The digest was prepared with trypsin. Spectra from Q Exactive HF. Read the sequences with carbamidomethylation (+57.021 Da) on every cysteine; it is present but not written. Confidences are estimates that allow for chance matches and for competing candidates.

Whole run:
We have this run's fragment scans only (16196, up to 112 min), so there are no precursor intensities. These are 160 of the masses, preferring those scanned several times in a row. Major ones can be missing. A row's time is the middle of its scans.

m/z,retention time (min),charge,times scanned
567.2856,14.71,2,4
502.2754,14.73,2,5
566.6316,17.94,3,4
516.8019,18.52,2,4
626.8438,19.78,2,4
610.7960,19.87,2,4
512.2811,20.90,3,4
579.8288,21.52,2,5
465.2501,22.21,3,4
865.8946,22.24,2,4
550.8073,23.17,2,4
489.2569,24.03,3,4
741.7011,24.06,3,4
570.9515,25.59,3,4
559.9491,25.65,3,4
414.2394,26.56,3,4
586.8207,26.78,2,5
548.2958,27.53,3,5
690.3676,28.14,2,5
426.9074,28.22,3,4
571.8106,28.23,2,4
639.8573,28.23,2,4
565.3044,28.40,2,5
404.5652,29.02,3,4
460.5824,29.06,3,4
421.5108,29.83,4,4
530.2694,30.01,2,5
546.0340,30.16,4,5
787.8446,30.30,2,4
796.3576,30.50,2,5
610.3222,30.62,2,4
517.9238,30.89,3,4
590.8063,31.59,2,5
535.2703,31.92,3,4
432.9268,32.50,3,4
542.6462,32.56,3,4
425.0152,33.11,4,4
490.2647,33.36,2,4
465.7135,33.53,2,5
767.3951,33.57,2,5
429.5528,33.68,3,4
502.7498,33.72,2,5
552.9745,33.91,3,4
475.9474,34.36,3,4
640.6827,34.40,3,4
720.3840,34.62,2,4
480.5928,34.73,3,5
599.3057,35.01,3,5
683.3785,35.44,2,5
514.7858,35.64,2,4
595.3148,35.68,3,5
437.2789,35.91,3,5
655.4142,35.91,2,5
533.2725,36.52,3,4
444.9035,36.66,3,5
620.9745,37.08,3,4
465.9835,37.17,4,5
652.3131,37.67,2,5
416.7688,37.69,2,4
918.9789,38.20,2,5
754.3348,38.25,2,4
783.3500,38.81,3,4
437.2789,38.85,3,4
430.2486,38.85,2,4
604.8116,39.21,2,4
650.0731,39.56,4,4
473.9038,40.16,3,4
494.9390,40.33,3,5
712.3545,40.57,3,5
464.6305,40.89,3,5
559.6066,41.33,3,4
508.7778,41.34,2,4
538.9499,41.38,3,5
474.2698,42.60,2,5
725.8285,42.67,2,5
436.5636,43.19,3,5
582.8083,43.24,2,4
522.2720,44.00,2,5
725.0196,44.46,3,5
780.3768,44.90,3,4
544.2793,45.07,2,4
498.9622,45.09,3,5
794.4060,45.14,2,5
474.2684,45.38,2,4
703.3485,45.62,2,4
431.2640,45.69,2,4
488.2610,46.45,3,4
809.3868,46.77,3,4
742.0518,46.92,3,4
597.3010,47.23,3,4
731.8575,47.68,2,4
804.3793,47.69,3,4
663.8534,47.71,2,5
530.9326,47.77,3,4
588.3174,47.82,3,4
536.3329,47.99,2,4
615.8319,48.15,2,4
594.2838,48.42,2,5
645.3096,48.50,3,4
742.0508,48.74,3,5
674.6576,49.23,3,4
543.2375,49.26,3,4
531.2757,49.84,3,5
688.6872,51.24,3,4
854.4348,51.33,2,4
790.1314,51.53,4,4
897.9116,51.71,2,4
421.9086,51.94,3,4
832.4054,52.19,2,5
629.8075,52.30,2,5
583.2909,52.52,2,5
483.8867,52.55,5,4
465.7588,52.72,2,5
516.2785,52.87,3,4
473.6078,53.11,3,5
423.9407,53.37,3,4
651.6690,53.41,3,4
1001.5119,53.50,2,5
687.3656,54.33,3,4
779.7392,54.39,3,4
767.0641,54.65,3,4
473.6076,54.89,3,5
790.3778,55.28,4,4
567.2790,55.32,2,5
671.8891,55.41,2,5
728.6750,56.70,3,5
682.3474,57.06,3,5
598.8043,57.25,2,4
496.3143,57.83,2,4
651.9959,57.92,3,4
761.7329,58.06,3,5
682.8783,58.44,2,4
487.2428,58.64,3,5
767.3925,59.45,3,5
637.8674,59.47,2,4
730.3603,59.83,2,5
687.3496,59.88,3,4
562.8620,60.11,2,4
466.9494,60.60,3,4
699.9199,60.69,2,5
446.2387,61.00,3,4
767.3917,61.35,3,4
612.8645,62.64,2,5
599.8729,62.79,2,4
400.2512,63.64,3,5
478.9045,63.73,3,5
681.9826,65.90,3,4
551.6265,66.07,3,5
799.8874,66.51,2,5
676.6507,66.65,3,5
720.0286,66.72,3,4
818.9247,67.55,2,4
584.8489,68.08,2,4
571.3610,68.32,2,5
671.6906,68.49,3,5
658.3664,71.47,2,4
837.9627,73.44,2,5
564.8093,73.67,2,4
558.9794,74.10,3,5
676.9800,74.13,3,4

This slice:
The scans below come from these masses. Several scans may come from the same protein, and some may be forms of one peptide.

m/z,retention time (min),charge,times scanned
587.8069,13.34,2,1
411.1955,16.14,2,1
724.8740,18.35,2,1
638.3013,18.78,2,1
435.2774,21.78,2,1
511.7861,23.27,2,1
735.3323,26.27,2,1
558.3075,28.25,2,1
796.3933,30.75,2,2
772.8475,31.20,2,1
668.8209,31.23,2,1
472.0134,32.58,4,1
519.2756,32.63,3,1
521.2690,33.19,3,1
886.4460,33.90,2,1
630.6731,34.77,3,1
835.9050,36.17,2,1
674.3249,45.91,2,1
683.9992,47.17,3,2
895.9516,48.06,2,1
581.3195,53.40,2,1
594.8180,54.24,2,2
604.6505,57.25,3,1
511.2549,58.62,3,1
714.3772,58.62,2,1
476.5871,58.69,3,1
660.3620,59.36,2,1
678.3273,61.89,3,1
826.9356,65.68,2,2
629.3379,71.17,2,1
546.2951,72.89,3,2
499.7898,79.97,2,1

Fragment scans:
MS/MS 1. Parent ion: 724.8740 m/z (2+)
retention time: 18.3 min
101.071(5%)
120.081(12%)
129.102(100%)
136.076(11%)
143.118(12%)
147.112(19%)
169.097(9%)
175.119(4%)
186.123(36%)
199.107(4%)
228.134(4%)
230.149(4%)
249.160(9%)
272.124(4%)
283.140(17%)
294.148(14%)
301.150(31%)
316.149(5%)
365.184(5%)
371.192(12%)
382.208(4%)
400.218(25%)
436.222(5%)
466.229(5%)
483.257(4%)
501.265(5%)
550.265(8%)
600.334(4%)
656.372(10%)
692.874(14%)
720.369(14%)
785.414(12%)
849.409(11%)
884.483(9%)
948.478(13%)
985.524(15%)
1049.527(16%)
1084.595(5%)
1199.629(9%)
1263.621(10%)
Assignment: GKDVTVEGINAAM(+15.99)K
Estimated confidence: almost certain
Fragment assignments: 129.102 y1-H2O; 186.123 b2; 301.150 b3; 400.218 b4; 147.112 y1; 283.140 b3-H2O; 1049.527 y10; 985.524 y10-CH4SO; 294.148 y2; 692.874 p-CH4SO++; 720.369 y7; 948.478 y9; 785.414 y8-CH4SO; 849.409 y8; 1263.621 y12; 656.372 y7-CH4SO; 884.483 y9-CH4SO; 169.097 b2-NH3; 1199.629 y12-CH4SO; 550.265 y5; 365.184 y3; 436.222 y4; 316.149 int DVT; 466.229 y9-NH3++; 501.265 b5; 1084.595 y11-CH4SO; 230.149 y2-CH4SO; 483.257 b5-H2O; 600.334 b6; 228.134 int IN; 382.208 b4-H2O

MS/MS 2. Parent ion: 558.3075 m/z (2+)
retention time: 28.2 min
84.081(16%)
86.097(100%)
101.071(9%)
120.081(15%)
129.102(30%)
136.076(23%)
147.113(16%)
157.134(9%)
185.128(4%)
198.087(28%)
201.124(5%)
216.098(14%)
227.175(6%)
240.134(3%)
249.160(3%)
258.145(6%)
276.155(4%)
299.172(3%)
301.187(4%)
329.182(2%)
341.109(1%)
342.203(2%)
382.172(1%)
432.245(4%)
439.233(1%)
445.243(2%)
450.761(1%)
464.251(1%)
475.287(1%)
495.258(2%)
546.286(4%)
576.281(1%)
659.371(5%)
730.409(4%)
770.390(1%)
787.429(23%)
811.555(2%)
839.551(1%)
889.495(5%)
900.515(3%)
Assignment: GSALGALNGVEK
Estimated confidence: almost certain
Fragment assignments: 86.097 imm(L/I); 129.102 y1-H2O; 198.087 b3-H2O; 787.429 y8; 84.081 imm(K-NH3); 147.113 y1; 216.098 b3; 157.134 int AL-CO; 258.145 y2-H2O; 659.371 y6; 185.128 int AL; 546.286 y5; 730.409 y7; 301.187 a4; 276.155 y2; 432.245 y4; 900.515 y9; 299.172 int ALN; 329.182 b4; 439.233 b6-H2O; 450.761 y9++

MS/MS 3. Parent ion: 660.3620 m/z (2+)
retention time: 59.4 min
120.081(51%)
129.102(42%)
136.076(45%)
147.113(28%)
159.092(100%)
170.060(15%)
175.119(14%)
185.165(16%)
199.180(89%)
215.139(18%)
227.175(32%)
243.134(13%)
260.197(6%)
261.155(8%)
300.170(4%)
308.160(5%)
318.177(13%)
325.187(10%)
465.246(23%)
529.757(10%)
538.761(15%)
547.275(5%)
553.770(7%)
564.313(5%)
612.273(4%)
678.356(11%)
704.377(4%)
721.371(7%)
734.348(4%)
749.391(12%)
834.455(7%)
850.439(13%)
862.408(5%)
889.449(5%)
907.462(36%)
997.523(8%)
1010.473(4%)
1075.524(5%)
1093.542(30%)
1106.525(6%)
Assignment: LLWGTANVFGNK
Estimated confidence: almost certain
Fragment assignments: 159.092 imm(W); 199.180 a2; 120.081 imm(F); 129.102 y1-H2O; 907.462 y9; 227.175 b2; 1093.542 y10; 147.113 y1; 465.246 y4; 538.761 y10-NH3++; 318.177 y3; 850.439 y8; 749.391 y7; 678.356 y6; 261.155 y2; 889.449 y9-H2O; 1075.524 y10-H2O; 564.313 y5; 547.275 y10++; 300.170 int LW

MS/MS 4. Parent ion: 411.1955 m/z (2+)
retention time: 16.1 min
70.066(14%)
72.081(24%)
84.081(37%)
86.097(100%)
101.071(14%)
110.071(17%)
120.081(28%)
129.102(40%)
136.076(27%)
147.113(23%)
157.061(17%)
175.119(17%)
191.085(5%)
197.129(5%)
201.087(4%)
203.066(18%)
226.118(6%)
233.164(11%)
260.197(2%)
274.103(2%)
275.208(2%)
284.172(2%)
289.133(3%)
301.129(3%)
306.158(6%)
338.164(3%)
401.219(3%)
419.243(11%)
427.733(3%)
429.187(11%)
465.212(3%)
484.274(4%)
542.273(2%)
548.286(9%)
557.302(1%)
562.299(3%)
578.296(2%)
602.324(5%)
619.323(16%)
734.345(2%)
Assignment: SDAEIMR
Estimated confidence: highly likely
Fragment assignments: 86.097 imm(L/I); 203.066 b2; 175.119 y1; 619.323 y5; 419.243 y3; 548.286 y4; 306.158 y2; 289.133 y2-NH3; 274.103 b3; 734.345 y6

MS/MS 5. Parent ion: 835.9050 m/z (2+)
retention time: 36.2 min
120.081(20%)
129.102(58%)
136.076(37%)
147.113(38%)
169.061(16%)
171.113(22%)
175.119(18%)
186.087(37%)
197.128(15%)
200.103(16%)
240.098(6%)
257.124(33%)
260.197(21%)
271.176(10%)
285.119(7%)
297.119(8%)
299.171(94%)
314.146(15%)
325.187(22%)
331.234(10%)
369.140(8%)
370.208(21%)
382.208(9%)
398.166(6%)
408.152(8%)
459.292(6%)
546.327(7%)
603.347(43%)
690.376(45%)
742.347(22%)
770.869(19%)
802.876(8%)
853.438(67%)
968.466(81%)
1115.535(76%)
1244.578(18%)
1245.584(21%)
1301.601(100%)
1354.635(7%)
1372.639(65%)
Assignment: IGQAGEFDYSGSQALK
Estimated confidence: almost certain
Fragment assignments: 1301.601 y12; 299.171 b3; 968.466 y9; 1115.535 y10; 853.438 y8; 1372.639 y13; 129.102 y1-H2O; 690.376 y7; 603.347 y6; 147.113 y1; 136.076 imm(Y); 186.087 int GQ; 257.124 int GQA; 171.113 b2; 370.208 b4; 1245.584 y11 13C; 260.197 y2; 120.081 imm(F); 1244.578 y11; 200.103 int QA; 314.146 int GQAG; 271.176 a3; 331.234 y3; 1354.635 y13-H2O; 546.327 y5; 459.292 y4

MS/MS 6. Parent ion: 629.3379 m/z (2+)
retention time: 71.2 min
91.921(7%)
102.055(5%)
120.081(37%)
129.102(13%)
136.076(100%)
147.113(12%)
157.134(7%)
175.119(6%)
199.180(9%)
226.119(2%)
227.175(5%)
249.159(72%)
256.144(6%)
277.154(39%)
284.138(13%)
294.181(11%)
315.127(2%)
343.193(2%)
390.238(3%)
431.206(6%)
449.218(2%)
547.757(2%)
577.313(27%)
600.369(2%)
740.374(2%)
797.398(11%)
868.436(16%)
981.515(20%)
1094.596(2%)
Assignment: YLLAGYPWFK
Estimated confidence: highly likely
Fragment assignments: 136.076 imm(Y); 249.159 a2; 277.154 b2; 120.081 imm(F); 577.313 y4; 981.515 y8; 868.436 y7; 129.102 y1-H2O; 284.138 int PW; 147.113 y1; 294.181 y2; 797.398 y6; 199.180 int LL-CO; 256.144 int PW-CO; 431.206 int PWF; 227.175 int LL; 390.238 b3; 740.374 y5; 1094.596 y9

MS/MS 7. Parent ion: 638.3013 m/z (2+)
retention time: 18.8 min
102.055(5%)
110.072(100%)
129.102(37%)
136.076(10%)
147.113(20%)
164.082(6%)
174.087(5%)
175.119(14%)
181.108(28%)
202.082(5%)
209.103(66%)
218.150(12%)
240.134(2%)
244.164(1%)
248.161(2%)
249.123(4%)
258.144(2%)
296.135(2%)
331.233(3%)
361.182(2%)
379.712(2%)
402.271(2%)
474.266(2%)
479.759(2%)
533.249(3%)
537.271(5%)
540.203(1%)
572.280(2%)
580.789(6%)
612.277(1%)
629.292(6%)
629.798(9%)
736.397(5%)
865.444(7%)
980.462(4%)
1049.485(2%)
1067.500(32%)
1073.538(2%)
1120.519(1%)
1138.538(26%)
Assignment: HASDEVYLGER
Estimated confidence: almost certain
Fragment assignments: 110.072 imm(H); 209.103 b2; 1067.500 y9; 181.108 a2; 1138.538 y10; 175.119 y1; 136.076 imm(Y); 629.798 p-H2O++ 13C; 865.444 y7; 629.292 p-H2O++; 102.055 imm(E); 736.397 y6; 980.462 y8; 296.135 b3; 361.182 y3; 474.266 y4; 1049.485 y9-H2O; 1120.519 y10-H2O; 540.203 b5

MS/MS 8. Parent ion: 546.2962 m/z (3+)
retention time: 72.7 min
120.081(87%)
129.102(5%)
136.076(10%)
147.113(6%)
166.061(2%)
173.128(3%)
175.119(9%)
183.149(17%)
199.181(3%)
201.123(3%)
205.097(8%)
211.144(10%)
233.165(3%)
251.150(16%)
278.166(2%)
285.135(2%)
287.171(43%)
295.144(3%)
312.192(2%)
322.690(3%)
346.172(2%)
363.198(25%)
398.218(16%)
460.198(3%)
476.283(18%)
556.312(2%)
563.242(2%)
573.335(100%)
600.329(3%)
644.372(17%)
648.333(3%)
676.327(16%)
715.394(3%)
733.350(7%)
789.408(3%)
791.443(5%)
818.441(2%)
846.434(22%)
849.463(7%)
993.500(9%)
Assignment: LHFFMIGFAPLTSR
Estimated confidence: almost certain
Fragment assignments: 573.335 y5; 120.081 imm(F); 287.171 y5++; 363.198 y3; 846.434 b7; 476.283 y4; 183.149 int PL-CO; 644.372 y6; 251.150 b2; 676.327 b5; 398.218 b3; 211.144 int PL; 175.119 y1; 993.500 b8; 205.097 int GF; 791.443 y7; 648.333 a5; 322.690 y6++; 295.144 int FF; 789.408 b6; 346.172 y3-NH3; 285.135 int HF; 312.192 int PLT; 556.312 y5-NH3; 278.166 y5-H2O++; 563.242 int HFFM; 818.441 a7

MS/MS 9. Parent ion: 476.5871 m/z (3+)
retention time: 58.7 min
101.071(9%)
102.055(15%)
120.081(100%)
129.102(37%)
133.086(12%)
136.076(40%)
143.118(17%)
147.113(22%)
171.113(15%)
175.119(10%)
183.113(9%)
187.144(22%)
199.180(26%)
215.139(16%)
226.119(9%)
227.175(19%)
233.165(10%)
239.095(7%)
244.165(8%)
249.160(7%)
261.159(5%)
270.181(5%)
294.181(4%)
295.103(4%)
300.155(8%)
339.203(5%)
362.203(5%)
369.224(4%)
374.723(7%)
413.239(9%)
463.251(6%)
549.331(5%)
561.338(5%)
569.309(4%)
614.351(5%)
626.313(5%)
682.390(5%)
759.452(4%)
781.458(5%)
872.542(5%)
Assignment: IIADIFEYTSQK
Estimated confidence: almost certain
Fragment assignments: 120.081 imm(F); 136.076 imm(Y); 129.102 y1-H2O; 199.180 a2; 147.113 y1; 227.175 b2; 102.055 imm(E); 233.165 int IF-CO; 413.239 b4; 101.071 imm(Q); 300.155 int IAD; 463.251 y4; 626.313 y5; 362.203 y3; 261.159 int IF

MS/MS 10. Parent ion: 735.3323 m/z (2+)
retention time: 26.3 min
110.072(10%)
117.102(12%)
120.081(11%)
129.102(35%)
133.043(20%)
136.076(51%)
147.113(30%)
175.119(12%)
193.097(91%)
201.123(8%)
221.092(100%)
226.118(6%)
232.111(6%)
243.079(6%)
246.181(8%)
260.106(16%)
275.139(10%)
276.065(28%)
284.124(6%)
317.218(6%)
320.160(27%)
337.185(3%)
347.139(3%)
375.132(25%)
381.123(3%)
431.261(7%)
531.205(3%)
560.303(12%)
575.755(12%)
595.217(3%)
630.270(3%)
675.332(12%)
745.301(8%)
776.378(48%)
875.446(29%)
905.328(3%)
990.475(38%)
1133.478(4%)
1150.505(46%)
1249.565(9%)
Assignment: GYVCDVTDENAVK
Estimated confidence: almost certain
Fragment assignments: 221.092 b2; 193.097 a2; 136.076 imm(Y); 776.378 y7; 1150.505 y10; 990.475 y9; 129.102 y1-H2O; 147.113 y1; 875.446 y8; 276.065 int CD; 320.160 b3; 375.132 int VCD; 133.043 imm(C(cam)); 260.106 int VC; 560.303 y5; 675.332 y6; 575.755 y10++; 1249.565 y11; 246.181 y2; 201.123 int VT; 431.261 y4; 317.218 y3; 232.111 int VC-CO; 1133.478 y10-NH3; 595.217 b5

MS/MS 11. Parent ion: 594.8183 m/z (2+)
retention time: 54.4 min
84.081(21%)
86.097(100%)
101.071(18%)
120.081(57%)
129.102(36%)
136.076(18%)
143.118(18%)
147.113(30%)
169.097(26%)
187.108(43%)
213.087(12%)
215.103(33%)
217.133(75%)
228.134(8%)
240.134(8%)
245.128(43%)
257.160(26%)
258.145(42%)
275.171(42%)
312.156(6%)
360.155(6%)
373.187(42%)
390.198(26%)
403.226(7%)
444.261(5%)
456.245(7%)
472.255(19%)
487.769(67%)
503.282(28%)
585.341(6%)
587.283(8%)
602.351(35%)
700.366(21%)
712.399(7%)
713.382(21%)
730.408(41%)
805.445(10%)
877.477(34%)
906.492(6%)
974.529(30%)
Assignment: VDPFQVLDQK
Estimated confidence: almost certain
Fragment assignments: 86.097 imm(L/I); 217.133 int PF-CO; 487.769 y8++; 120.081 imm(F); 245.128 int PF; 187.108 a2; 258.145 y2-NH3; 373.187 int PFQ; 275.171 y2; 730.408 y6; 129.102 y1-H2O; 602.351 y5; 877.477 y7; 215.103 b2; 147.113 y1; 974.529 y8; 503.282 y4; 390.198 y3; 257.160 y2-H2O; 700.366 int PFQVLD; 713.382 y6-NH3; 84.081 imm(K-NH3); 472.255 int PFQV; 101.071 imm(Q); 213.087 int DP; 587.283 b5; 228.134 int QV; 712.399 y6-H2O; 456.245 int QVLD; 312.156 b3; 360.155 int DPF; 585.341 int PFQVL

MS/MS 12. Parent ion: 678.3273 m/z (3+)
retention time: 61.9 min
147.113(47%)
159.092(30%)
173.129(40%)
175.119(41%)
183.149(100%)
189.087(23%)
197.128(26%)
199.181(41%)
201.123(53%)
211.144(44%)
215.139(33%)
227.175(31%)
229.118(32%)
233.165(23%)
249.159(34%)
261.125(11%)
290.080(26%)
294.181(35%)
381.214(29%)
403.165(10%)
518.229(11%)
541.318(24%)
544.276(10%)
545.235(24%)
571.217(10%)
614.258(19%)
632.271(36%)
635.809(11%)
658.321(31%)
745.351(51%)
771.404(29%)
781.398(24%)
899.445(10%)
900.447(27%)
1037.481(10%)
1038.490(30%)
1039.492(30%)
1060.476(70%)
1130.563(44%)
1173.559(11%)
Assignment: NPYSTSIPICEINYSFK
Estimated confidence: almost certain
Fragment assignments: 1060.476 y8; 745.351 b7-H2O; 147.113 y1; 632.271 b6-H2O; 294.181 y2; 658.321 y5; 381.214 y3; 771.404 y6; 900.447 y7; 545.235 b5-H2O; 1173.559 y9; 635.809 y10++; 403.165 int ICE; 544.276 y4

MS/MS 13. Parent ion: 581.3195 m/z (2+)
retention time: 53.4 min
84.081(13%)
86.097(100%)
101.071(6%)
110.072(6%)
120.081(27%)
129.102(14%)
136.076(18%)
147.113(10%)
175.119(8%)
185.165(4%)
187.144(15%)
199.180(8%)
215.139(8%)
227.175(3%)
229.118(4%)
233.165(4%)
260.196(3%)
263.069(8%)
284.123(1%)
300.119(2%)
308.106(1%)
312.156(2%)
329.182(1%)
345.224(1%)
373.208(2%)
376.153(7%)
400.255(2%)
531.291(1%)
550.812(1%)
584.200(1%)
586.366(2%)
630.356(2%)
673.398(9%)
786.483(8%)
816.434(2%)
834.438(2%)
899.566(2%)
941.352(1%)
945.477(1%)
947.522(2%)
Assignment: M(+15.99)DLLSQIVAR
Estimated confidence: almost certain
Fragment assignments: 86.097 imm(L/I); 673.398 y6; 175.119 y1; 199.180 int LL-CO; 263.069 b2; 786.483 y7; 376.153 b3; 101.071 imm(Q); 229.118 int DL; 227.175 int LL; 899.566 y8; 312.156 b3-CH4SO; 586.366 y5; 345.224 y3; 329.182 int LSQ

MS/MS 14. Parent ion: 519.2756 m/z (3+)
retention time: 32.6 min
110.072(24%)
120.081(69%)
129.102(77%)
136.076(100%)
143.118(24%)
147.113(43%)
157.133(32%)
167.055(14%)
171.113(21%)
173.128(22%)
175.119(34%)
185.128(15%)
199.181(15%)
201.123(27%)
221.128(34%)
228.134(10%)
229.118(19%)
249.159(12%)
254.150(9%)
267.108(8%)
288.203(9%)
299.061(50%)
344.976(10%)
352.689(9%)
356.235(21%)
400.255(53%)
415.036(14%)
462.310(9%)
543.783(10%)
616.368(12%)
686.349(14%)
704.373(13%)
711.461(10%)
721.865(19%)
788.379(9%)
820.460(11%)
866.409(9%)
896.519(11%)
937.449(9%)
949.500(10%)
Assignment: IAGVEHEFSSVPGVK
Estimated confidence: almost certain
Fragment assignments: 129.102 y1-H2O; 120.081 imm(F); 400.255 y4; 147.113 y1; 157.133 a2; 110.072 imm(H); 721.865 y14++; 185.128 b2; 686.349 y13++; 820.460 y8; 228.134 int AGV; 949.500 y9; 543.783 y10++; 254.150 int VPG

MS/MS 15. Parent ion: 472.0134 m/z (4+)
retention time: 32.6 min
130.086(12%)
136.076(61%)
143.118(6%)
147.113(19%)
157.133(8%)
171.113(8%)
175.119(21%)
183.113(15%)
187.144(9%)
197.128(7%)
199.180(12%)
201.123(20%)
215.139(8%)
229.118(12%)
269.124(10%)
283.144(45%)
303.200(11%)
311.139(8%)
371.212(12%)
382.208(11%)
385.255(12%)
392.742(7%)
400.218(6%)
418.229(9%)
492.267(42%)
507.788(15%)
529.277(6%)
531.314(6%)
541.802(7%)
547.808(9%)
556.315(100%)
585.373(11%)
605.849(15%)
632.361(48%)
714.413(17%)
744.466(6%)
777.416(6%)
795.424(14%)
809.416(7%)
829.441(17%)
Assignment: IGGATFQVPTEIRPDRK
Estimated confidence: almost certain
Fragment assignments: 556.315 y9++; 147.113 y1; 605.849 y10++; 507.788 y8++; 371.212 y9+++; 130.086 y1-NH3; 382.208 b5-H2O; 171.113 b2; 392.742 y6++; 400.218 b5; 529.277 b6-H2O; 143.118 a2

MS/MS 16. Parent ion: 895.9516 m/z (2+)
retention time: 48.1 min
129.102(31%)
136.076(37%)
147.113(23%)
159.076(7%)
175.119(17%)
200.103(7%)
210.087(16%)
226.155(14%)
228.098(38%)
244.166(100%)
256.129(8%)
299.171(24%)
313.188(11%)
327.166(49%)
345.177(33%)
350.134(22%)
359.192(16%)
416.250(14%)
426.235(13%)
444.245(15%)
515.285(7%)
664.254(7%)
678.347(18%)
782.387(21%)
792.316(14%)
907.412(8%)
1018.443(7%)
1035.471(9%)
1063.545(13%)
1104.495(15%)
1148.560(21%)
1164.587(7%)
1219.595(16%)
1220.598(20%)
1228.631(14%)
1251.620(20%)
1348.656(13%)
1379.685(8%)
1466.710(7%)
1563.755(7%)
Assignment: ASSVVQALQNDYGVDPK
Estimated confidence: almost certain
Fragment assignments: 244.166 y2; 327.166 b4-H2O; 228.098 b3-H2O; 136.076 imm(Y); 345.177 b4; 129.102 y1-H2O; 299.171 int VQA; 147.113 y1; 1148.560 y10; 1220.598 y11 13C; 678.347 y6; 1219.595 y11; 359.192 y3; 444.245 b5; 416.250 a5; 226.155 y2-H2O; 426.235 b5-H2O; 313.188 int QAL; 1035.471 y9; 907.412 y8; 159.076 b2; 200.103 int QA; 515.285 y5; 1018.443 y9-NH3

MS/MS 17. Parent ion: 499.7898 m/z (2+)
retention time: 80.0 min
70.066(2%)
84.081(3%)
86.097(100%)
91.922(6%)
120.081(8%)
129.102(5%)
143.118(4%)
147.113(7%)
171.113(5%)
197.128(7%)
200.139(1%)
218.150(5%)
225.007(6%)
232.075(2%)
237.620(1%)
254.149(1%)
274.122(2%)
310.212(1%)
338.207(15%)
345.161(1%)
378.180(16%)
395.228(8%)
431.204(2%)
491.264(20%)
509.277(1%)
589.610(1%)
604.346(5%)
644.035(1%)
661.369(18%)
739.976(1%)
Assignment: (-17.03)-QLLGLICAK
Estimated confidence: almost certain
Fragment assignments: 86.097 imm(L/I); 491.264 y4; 661.369 y6; 378.180 y3; 338.207 b3; 395.228 b4; 147.113 y1; 197.128 a2; 129.102 y1-H2O; 171.113 int LG; 218.150 y2; 604.346 y5; 143.118 int LG-CO; 84.081 imm(K-NH3); 232.075 int CA; 274.122 int IC; 345.161 int ICA; 310.212 a3; 200.139 y2-H2O; 237.620 y4-NH3++

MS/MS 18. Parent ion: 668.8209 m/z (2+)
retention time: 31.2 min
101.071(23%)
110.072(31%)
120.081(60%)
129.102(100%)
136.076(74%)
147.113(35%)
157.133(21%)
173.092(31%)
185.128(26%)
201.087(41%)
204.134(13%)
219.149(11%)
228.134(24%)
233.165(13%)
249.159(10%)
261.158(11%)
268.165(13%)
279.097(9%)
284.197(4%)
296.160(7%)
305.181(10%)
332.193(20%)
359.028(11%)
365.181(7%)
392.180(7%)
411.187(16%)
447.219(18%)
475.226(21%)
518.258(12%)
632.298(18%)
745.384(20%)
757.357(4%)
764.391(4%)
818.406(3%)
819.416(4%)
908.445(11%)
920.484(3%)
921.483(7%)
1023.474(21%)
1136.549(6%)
Assignment: EAIDYLNAN(+0.98)GQK
Estimated confidence: almost certain
Fragment assignments: 129.102 y1-H2O; 136.076 imm(Y); 201.087 b2; 147.113 y1; 173.092 a2; 185.128 int AI; 228.134 int LN; 101.071 imm(Q); 1023.474 y9; 157.133 int AI-CO; 745.384 y7; 332.193 y3; 447.219 y4; 632.298 y6; 411.187 b4-H2O; 518.258 y5; 908.445 y8; 279.097 int DY; 392.180 int IDY; 296.160 b3-H2O; 1136.549 y10

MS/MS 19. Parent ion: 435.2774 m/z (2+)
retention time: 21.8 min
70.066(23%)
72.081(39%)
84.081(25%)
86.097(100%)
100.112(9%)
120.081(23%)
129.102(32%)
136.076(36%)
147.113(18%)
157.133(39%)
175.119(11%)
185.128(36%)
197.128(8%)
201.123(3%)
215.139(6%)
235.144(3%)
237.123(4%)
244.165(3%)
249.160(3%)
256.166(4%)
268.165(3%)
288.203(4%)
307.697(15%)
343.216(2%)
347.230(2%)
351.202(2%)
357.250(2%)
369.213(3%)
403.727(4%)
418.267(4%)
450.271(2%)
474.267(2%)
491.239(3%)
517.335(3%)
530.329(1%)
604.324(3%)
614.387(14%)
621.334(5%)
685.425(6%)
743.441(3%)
Assignment: ALAKEIPK
Estimated confidence: about even
Fragment assignments: 86.097 imm(L/I); 157.133 a2; 185.128 b2; 129.102 y1-H2O; 84.081 imm(K-NH3); 70.066 imm(P); 147.113 y1; 307.697 y5++; 614.387 y5; 685.425 y6; 256.166 b3; 244.165 y2; 357.250 y3; 343.216 y6++

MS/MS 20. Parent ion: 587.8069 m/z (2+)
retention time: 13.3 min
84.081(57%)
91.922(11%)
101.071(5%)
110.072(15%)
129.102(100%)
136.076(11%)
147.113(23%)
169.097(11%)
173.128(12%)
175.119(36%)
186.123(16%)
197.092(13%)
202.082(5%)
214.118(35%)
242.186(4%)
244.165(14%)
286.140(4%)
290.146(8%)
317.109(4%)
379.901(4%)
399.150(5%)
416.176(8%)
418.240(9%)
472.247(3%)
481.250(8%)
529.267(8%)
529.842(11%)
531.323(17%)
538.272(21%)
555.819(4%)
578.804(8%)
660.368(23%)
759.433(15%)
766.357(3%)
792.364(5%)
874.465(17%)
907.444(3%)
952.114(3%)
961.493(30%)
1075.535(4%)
Assignment: VNSDVELKDR
Estimated confidence: almost certain
Fragment assignments: 84.081 imm(K-NH3); 175.119 y1; 214.118 b2; 961.493 y8; 660.368 y5; 538.272 y9++; 531.323 y4; 874.465 y7; 186.123 a2; 759.433 y6; 197.092 b2-NH3; 418.240 y3; 578.804 p-H2O++; 529.267 y9-H2O++; 481.250 y8++; 416.176 b4; 290.146 y2; 202.082 int NS; 399.150 b4-NH3; 317.109 int NSD; 242.186 int LK; 1075.535 y9; 472.247 y8-H2O++

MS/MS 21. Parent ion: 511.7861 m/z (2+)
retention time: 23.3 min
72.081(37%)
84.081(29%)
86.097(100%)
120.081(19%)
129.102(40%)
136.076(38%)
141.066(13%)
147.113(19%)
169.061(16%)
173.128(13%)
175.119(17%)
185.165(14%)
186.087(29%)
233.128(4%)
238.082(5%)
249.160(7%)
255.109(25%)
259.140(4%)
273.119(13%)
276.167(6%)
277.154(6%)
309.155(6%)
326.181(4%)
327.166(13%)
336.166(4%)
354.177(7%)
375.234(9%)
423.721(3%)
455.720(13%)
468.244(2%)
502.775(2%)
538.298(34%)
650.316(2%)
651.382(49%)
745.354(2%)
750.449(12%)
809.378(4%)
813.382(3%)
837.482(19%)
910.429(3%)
Assignment: ANSVIYVTR
Estimated confidence: almost certain
Fragment assignments: 86.097 imm(L/I); 651.382 y5; 136.076 imm(Y); 72.081 imm(V); 538.298 y4; 186.087 b2; 255.109 b3-H2O; 837.482 y7; 175.119 y1; 169.061 b2-NH3; 273.119 b3; 750.449 y6; 375.234 y3; 249.160 int IY-CO; 354.177 b4-H2O; 277.154 int IY; 276.167 y2; 259.140 y2-NH3; 468.244 b5-NH3; 502.775 p-H2O++

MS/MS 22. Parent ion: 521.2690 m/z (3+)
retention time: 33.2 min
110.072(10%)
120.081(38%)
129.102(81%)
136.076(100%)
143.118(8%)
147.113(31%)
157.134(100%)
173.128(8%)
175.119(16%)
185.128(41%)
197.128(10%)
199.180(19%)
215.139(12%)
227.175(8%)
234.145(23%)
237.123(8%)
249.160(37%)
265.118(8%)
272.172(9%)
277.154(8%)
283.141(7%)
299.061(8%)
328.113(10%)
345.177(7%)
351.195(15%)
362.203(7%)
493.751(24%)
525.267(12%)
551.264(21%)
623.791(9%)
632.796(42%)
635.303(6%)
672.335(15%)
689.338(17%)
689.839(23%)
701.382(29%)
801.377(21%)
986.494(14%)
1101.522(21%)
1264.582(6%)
Assignment: ALIYDGKEFYQSK
Estimated confidence: almost certain
Fragment assignments: 157.134 a2; 136.076 imm(Y); 129.102 y1-H2O; 632.796 y10++; 185.128 b2; 120.081 imm(F); 249.160 int IY-CO; 147.113 y1; 493.751 y8++; 234.145 y2; 689.839 y11++ 13C; 1101.522 y9; 801.377 y6; 551.264 y9++; 199.180 int LI-CO; 689.338 y11++; 672.335 y5; 986.494 y8; 525.267 y4; 623.791 y10-H2O++; 277.154 int IY; 227.175 int LI; 362.203 y3; 345.177 y3-NH3; 1264.582 y10

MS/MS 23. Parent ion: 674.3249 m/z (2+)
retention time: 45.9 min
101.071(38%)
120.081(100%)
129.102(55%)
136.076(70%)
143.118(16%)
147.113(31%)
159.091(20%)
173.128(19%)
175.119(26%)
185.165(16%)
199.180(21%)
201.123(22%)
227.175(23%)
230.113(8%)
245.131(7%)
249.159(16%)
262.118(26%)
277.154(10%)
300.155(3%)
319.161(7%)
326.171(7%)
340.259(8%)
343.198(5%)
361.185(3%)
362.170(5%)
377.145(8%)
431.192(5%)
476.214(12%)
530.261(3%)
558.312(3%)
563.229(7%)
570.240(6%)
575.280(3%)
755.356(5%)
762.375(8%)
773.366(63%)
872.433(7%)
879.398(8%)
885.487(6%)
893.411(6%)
Assignment: VDFNVPLDEN(+0.98)GK
Estimated confidence: highly likely
Fragment assignments: 120.081 imm(F); 773.366 y7; 129.102 y1-H2O; 147.113 y1; 476.214 b4; 377.145 int DFN; 563.229 y5; 872.433 y8; 319.161 y3; 326.171 int PLD; 570.240 int PLDEN(+0.98); 755.356 y7-H2O; 362.170 b3; 361.185 int FNV; 575.280 b5

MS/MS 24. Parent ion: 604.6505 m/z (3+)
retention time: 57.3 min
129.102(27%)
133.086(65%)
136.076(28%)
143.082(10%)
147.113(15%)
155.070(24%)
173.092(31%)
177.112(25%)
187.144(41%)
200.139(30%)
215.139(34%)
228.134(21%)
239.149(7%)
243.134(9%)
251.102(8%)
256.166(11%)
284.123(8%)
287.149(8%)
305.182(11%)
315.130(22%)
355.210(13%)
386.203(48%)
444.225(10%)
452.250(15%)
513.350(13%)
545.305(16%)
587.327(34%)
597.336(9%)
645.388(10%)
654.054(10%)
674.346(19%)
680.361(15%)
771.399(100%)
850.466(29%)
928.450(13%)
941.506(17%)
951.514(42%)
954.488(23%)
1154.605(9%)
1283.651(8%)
Assignment: FGGNLPDAVGIPEEQLR
Estimated confidence: highly likely
Fragment assignments: 771.399 y6; 386.203 y6++; 228.134 int AVG; 674.346 y5; 941.506 y8; 545.305 y4; 928.450 b10; 284.123 int PDA

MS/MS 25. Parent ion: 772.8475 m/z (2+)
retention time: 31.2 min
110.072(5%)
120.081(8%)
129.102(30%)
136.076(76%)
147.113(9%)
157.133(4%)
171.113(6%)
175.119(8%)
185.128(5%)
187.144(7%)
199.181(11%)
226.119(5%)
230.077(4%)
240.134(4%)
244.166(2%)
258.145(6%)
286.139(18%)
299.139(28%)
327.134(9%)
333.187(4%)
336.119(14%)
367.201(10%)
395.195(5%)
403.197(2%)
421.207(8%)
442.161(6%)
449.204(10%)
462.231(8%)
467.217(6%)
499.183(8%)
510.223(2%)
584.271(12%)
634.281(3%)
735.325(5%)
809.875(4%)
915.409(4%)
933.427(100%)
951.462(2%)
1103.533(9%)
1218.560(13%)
Assignment: YYDGLPTTGDETGR
Estimated confidence: almost certain
Fragment assignments: 933.427 y9; 136.076 imm(Y); 299.139 a2; 286.139 int DGL; 336.119 int YDG; 1218.560 y12; 449.204 int YDGL; 1103.533 y11; 327.134 b2; 462.231 y4; 175.119 y1; 499.183 b4; 442.161 b3; 467.217 y9++; 171.113 int GL; 735.325 y7; 915.409 y9-H2O; 333.187 y3; 634.281 y6

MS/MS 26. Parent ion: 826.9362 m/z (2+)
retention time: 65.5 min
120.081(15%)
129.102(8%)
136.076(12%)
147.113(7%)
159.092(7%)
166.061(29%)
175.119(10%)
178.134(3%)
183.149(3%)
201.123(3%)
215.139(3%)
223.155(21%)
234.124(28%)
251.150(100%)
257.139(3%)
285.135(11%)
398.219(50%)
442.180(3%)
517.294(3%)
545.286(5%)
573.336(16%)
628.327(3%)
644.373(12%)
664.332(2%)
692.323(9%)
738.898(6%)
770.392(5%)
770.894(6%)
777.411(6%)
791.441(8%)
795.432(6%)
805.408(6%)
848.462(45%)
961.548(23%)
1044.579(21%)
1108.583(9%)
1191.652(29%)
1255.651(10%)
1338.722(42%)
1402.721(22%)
Relative to scan 8, this peptide measures about 15.99 Da heavier. Recurring here: that scan's b2, b3, y1, y5, y6 and y7. Moved by the same mass: that scan's b5 to 692.323, b6 to 805.408.
Assignment: LHFFM(+15.99)IGFAPLTSR
Estimated confidence: almost certain
Fragment assignments: 251.150 b2; 398.219 b3; 848.462 y8; 1338.722 y12-CH4SO; 1191.652 y11-CH4SO; 961.548 y9; 1402.721 y12; 223.155 a2; 1044.579 y10-CH4SO; 573.336 y5; 120.081 imm(F); 644.373 y6; 285.135 int HF; 1255.651 y11; 175.119 y1; 692.323 b5; 1108.583 y10; 791.441 y7; 770.894 y13++ 13C; 777.411 a6; 805.408 b6; 770.392 y13++; 545.286 b4; 215.139 int LT; 257.139 int HF-CO; 628.327 y11++; 517.294 a4; 442.180 int FFM(+15.99); 664.332 a5

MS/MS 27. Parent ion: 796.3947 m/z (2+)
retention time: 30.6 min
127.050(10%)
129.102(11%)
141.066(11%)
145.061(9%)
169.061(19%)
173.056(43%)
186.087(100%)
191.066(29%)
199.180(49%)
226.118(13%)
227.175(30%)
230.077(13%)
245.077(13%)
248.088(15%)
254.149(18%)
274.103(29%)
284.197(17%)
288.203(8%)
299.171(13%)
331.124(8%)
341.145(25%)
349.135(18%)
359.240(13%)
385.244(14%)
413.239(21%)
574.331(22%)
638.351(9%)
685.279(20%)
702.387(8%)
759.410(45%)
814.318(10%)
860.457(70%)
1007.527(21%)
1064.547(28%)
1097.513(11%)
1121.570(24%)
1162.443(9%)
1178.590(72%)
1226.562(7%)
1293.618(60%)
Assignment: ANLDGGGFTGQSQALR
Estimated confidence: almost certain
Fragment assignments: 186.087 b2; 1178.590 y12; 860.457 y8; 1293.618 y13; 759.410 y7; 173.056 int DG; 1064.547 y10; 1121.570 y11; 574.331 y5; 1007.527 y9; 169.061 b2-NH3; 230.077 int DGG; 299.171 b3; 359.240 y3; 145.061 int DG-CO; 702.387 y6; 288.203 y2

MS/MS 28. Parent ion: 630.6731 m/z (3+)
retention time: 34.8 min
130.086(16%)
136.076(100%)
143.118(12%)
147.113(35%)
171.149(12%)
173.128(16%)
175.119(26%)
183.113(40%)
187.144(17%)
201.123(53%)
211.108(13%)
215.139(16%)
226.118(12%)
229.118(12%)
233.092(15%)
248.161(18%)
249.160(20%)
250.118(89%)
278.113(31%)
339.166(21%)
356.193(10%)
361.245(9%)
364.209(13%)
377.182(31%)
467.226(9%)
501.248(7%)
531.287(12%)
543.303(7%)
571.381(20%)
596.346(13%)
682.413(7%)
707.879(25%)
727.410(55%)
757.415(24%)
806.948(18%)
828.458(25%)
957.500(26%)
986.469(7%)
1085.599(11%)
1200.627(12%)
Assignment: NYVVTLDKQTPVEEVR
Estimated confidence: almost certain
Fragment assignments: 136.076 imm(Y); 250.118 a2; 201.123 int VT; 183.113 int VT-H2O; 377.182 b3; 278.113 b2; 957.500 y8; 175.119 y1; 707.879 y12++; 757.415 y13++; 806.948 y14++; 187.144 int TL-CO; 215.139 int TL; 173.128 int VT-CO; 1200.627 y10; 531.287 b9++; 229.118 int LD; 1085.599 y9; 356.193 y6-NH3++; 543.303 y9++

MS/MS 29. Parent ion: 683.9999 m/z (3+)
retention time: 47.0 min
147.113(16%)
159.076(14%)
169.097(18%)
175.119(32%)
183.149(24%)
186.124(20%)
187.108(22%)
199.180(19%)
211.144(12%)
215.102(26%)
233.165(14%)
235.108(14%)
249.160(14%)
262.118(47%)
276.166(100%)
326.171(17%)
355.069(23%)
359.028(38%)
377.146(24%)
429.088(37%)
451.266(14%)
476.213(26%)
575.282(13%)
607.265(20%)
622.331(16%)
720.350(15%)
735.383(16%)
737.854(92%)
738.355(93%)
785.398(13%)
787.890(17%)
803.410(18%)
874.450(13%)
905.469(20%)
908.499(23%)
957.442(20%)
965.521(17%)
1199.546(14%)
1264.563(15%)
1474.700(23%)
Assignment: GGPGLGTIQPSQGDYFQATR
Estimated confidence: more likely than not
Fragment assignments: 276.166 y2; 175.119 y1; 957.442 y8; 622.331 y5; 785.398 y6

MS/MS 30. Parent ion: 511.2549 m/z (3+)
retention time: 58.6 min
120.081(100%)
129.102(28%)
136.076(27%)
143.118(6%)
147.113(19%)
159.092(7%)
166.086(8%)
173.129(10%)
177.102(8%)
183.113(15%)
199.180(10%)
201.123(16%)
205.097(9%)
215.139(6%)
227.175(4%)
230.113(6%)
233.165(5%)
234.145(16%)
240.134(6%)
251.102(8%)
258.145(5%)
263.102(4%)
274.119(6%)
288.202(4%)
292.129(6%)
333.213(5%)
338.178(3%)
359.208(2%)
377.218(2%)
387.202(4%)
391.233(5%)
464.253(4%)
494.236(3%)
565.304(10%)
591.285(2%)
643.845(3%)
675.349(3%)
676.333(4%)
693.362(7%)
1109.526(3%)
Assignment: FGSLFDATQTMVSK
Estimated confidence: almost certain
Fragment assignments: 120.081 imm(F); 129.102 y1-H2O; 147.113 y1; 234.145 y2; 201.123 int SL; 183.113 int SL-H2O; 173.129 int SL-CO; 565.304 y5; 205.097 b2; 177.102 a2; 693.362 y6; 230.113 int TQ; 292.129 b3; 240.134 int GSL-H2O; 274.119 b3-H2O; 333.213 y3; 258.145 int GSL; 676.333 y6-NH3; 263.102 int FD; 464.253 y4; 387.202 b4-H2O; 1109.526 y10-H2O; 338.178 y6-H2O++; 675.349 y6-H2O

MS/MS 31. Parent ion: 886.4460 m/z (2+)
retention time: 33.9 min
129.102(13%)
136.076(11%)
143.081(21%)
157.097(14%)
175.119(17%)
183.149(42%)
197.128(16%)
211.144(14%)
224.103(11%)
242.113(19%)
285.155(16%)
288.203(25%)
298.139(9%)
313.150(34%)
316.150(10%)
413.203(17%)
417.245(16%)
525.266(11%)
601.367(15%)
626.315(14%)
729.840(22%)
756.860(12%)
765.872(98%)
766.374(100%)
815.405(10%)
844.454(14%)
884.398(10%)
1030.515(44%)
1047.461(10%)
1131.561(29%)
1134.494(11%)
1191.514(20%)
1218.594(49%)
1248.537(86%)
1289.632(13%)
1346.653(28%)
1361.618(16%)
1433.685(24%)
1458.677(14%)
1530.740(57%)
Assignment: AAVPSGASTGENEALELR
Estimated confidence: almost certain
Fragment assignments: 766.374 y15++ 13C; 765.872 y15++; 1530.740 y15; 1218.594 y11; 1030.515 y9; 313.150 int PSGA; 1131.561 y10; 1346.653 y13; 288.203 y2; 1433.685 y14; 143.081 b2; 242.113 int PSG; 175.119 y1; 417.245 y3; 197.128 int VP; 601.367 y5; 844.454 y7; 1289.632 y12; 756.860 y15-H2O++; 224.103 int PSG-H2O; 815.405 y16++

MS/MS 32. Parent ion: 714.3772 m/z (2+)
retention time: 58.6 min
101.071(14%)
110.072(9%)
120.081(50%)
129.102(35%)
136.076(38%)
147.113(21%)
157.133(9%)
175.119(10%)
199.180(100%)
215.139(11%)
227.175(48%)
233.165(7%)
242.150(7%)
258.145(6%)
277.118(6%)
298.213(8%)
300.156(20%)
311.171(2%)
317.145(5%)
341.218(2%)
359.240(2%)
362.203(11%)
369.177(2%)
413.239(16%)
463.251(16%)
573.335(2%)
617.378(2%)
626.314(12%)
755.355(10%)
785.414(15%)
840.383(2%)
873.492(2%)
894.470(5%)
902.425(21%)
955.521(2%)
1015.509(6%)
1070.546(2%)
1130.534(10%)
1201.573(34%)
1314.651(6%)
Same neutral mass as scan 9, at another charge and at about the same time. Recurring here: that scan's b2, b4, y1, y3, y4 and y5.
Assignment: IIADIFEYTSQK
Estimated confidence: almost certain
Fragment assignments: 199.180 a2; 120.081 imm(F); 227.175 b2; 136.076 imm(Y); 129.102 y1-H2O; 1201.573 y10; 147.113 y1; 902.425 y7; 300.156 int IAD; 413.239 b4; 463.251 y4; 101.071 imm(Q); 626.314 y5; 362.203 y3; 755.355 y6; 1130.534 y9; 298.213 b3; 258.145 y2-NH3; 277.118 int FE; 1015.509 y8; 1314.651 y11; 317.145 int TSQ; 369.177 y6-H2O++

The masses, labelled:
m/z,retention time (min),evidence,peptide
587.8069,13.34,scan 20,VNSDVELKDR
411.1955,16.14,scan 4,SDAEIMR
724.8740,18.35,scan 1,GKDVTVEGINAAM(+15.99)K
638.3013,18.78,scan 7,HASDEVYLGER
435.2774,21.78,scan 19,ALAKEIPK (only a guess)
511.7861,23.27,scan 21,ANSVIYVTR
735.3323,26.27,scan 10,GYVCDVTDENAVK
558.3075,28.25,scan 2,GSALGALNGVEK
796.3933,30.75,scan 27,ANLDGGGFTGQSQALR
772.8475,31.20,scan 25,YYDGLPTTGDETGR
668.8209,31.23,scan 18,EAIDYLNAN(+0.98)GQK
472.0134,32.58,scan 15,IGGATFQVPTEIRPDRK
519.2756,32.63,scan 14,IAGVEHEFSSVPGVK
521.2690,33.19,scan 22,ALIYDGKEFYQSK
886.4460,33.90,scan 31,AAVPSGASTGENEALELR
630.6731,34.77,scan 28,NYVVTLDKQTPVEEVR
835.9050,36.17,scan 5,IGQAGEFDYSGSQALK
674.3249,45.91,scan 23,VDFNVPLDEN(+0.98)GK
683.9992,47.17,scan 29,GGPGLGTIQPSQGDYFQATR (uncertain)
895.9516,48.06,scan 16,ASSVVQALQNDYGVDPK
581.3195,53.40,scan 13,M(+15.99)DLLSQIVAR
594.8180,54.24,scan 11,VDPFQVLDQK
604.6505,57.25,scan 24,FGGNLPDAVGIPEEQLR
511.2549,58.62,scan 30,FGSLFDATQTMVSK
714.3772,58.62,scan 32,IIADIFEYTSQK
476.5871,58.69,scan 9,IIADIFEYTSQK
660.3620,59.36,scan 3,LLWGTANVFGNK
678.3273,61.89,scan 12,NPYSTSIPICEINYSFK
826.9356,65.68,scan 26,LHFFM(+15.99)IGFAPLTSR
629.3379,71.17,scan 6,YLLAGYPWFK
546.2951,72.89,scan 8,LHFFMIGFAPLTSR
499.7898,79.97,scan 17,(-17.03)-QLLGLICAK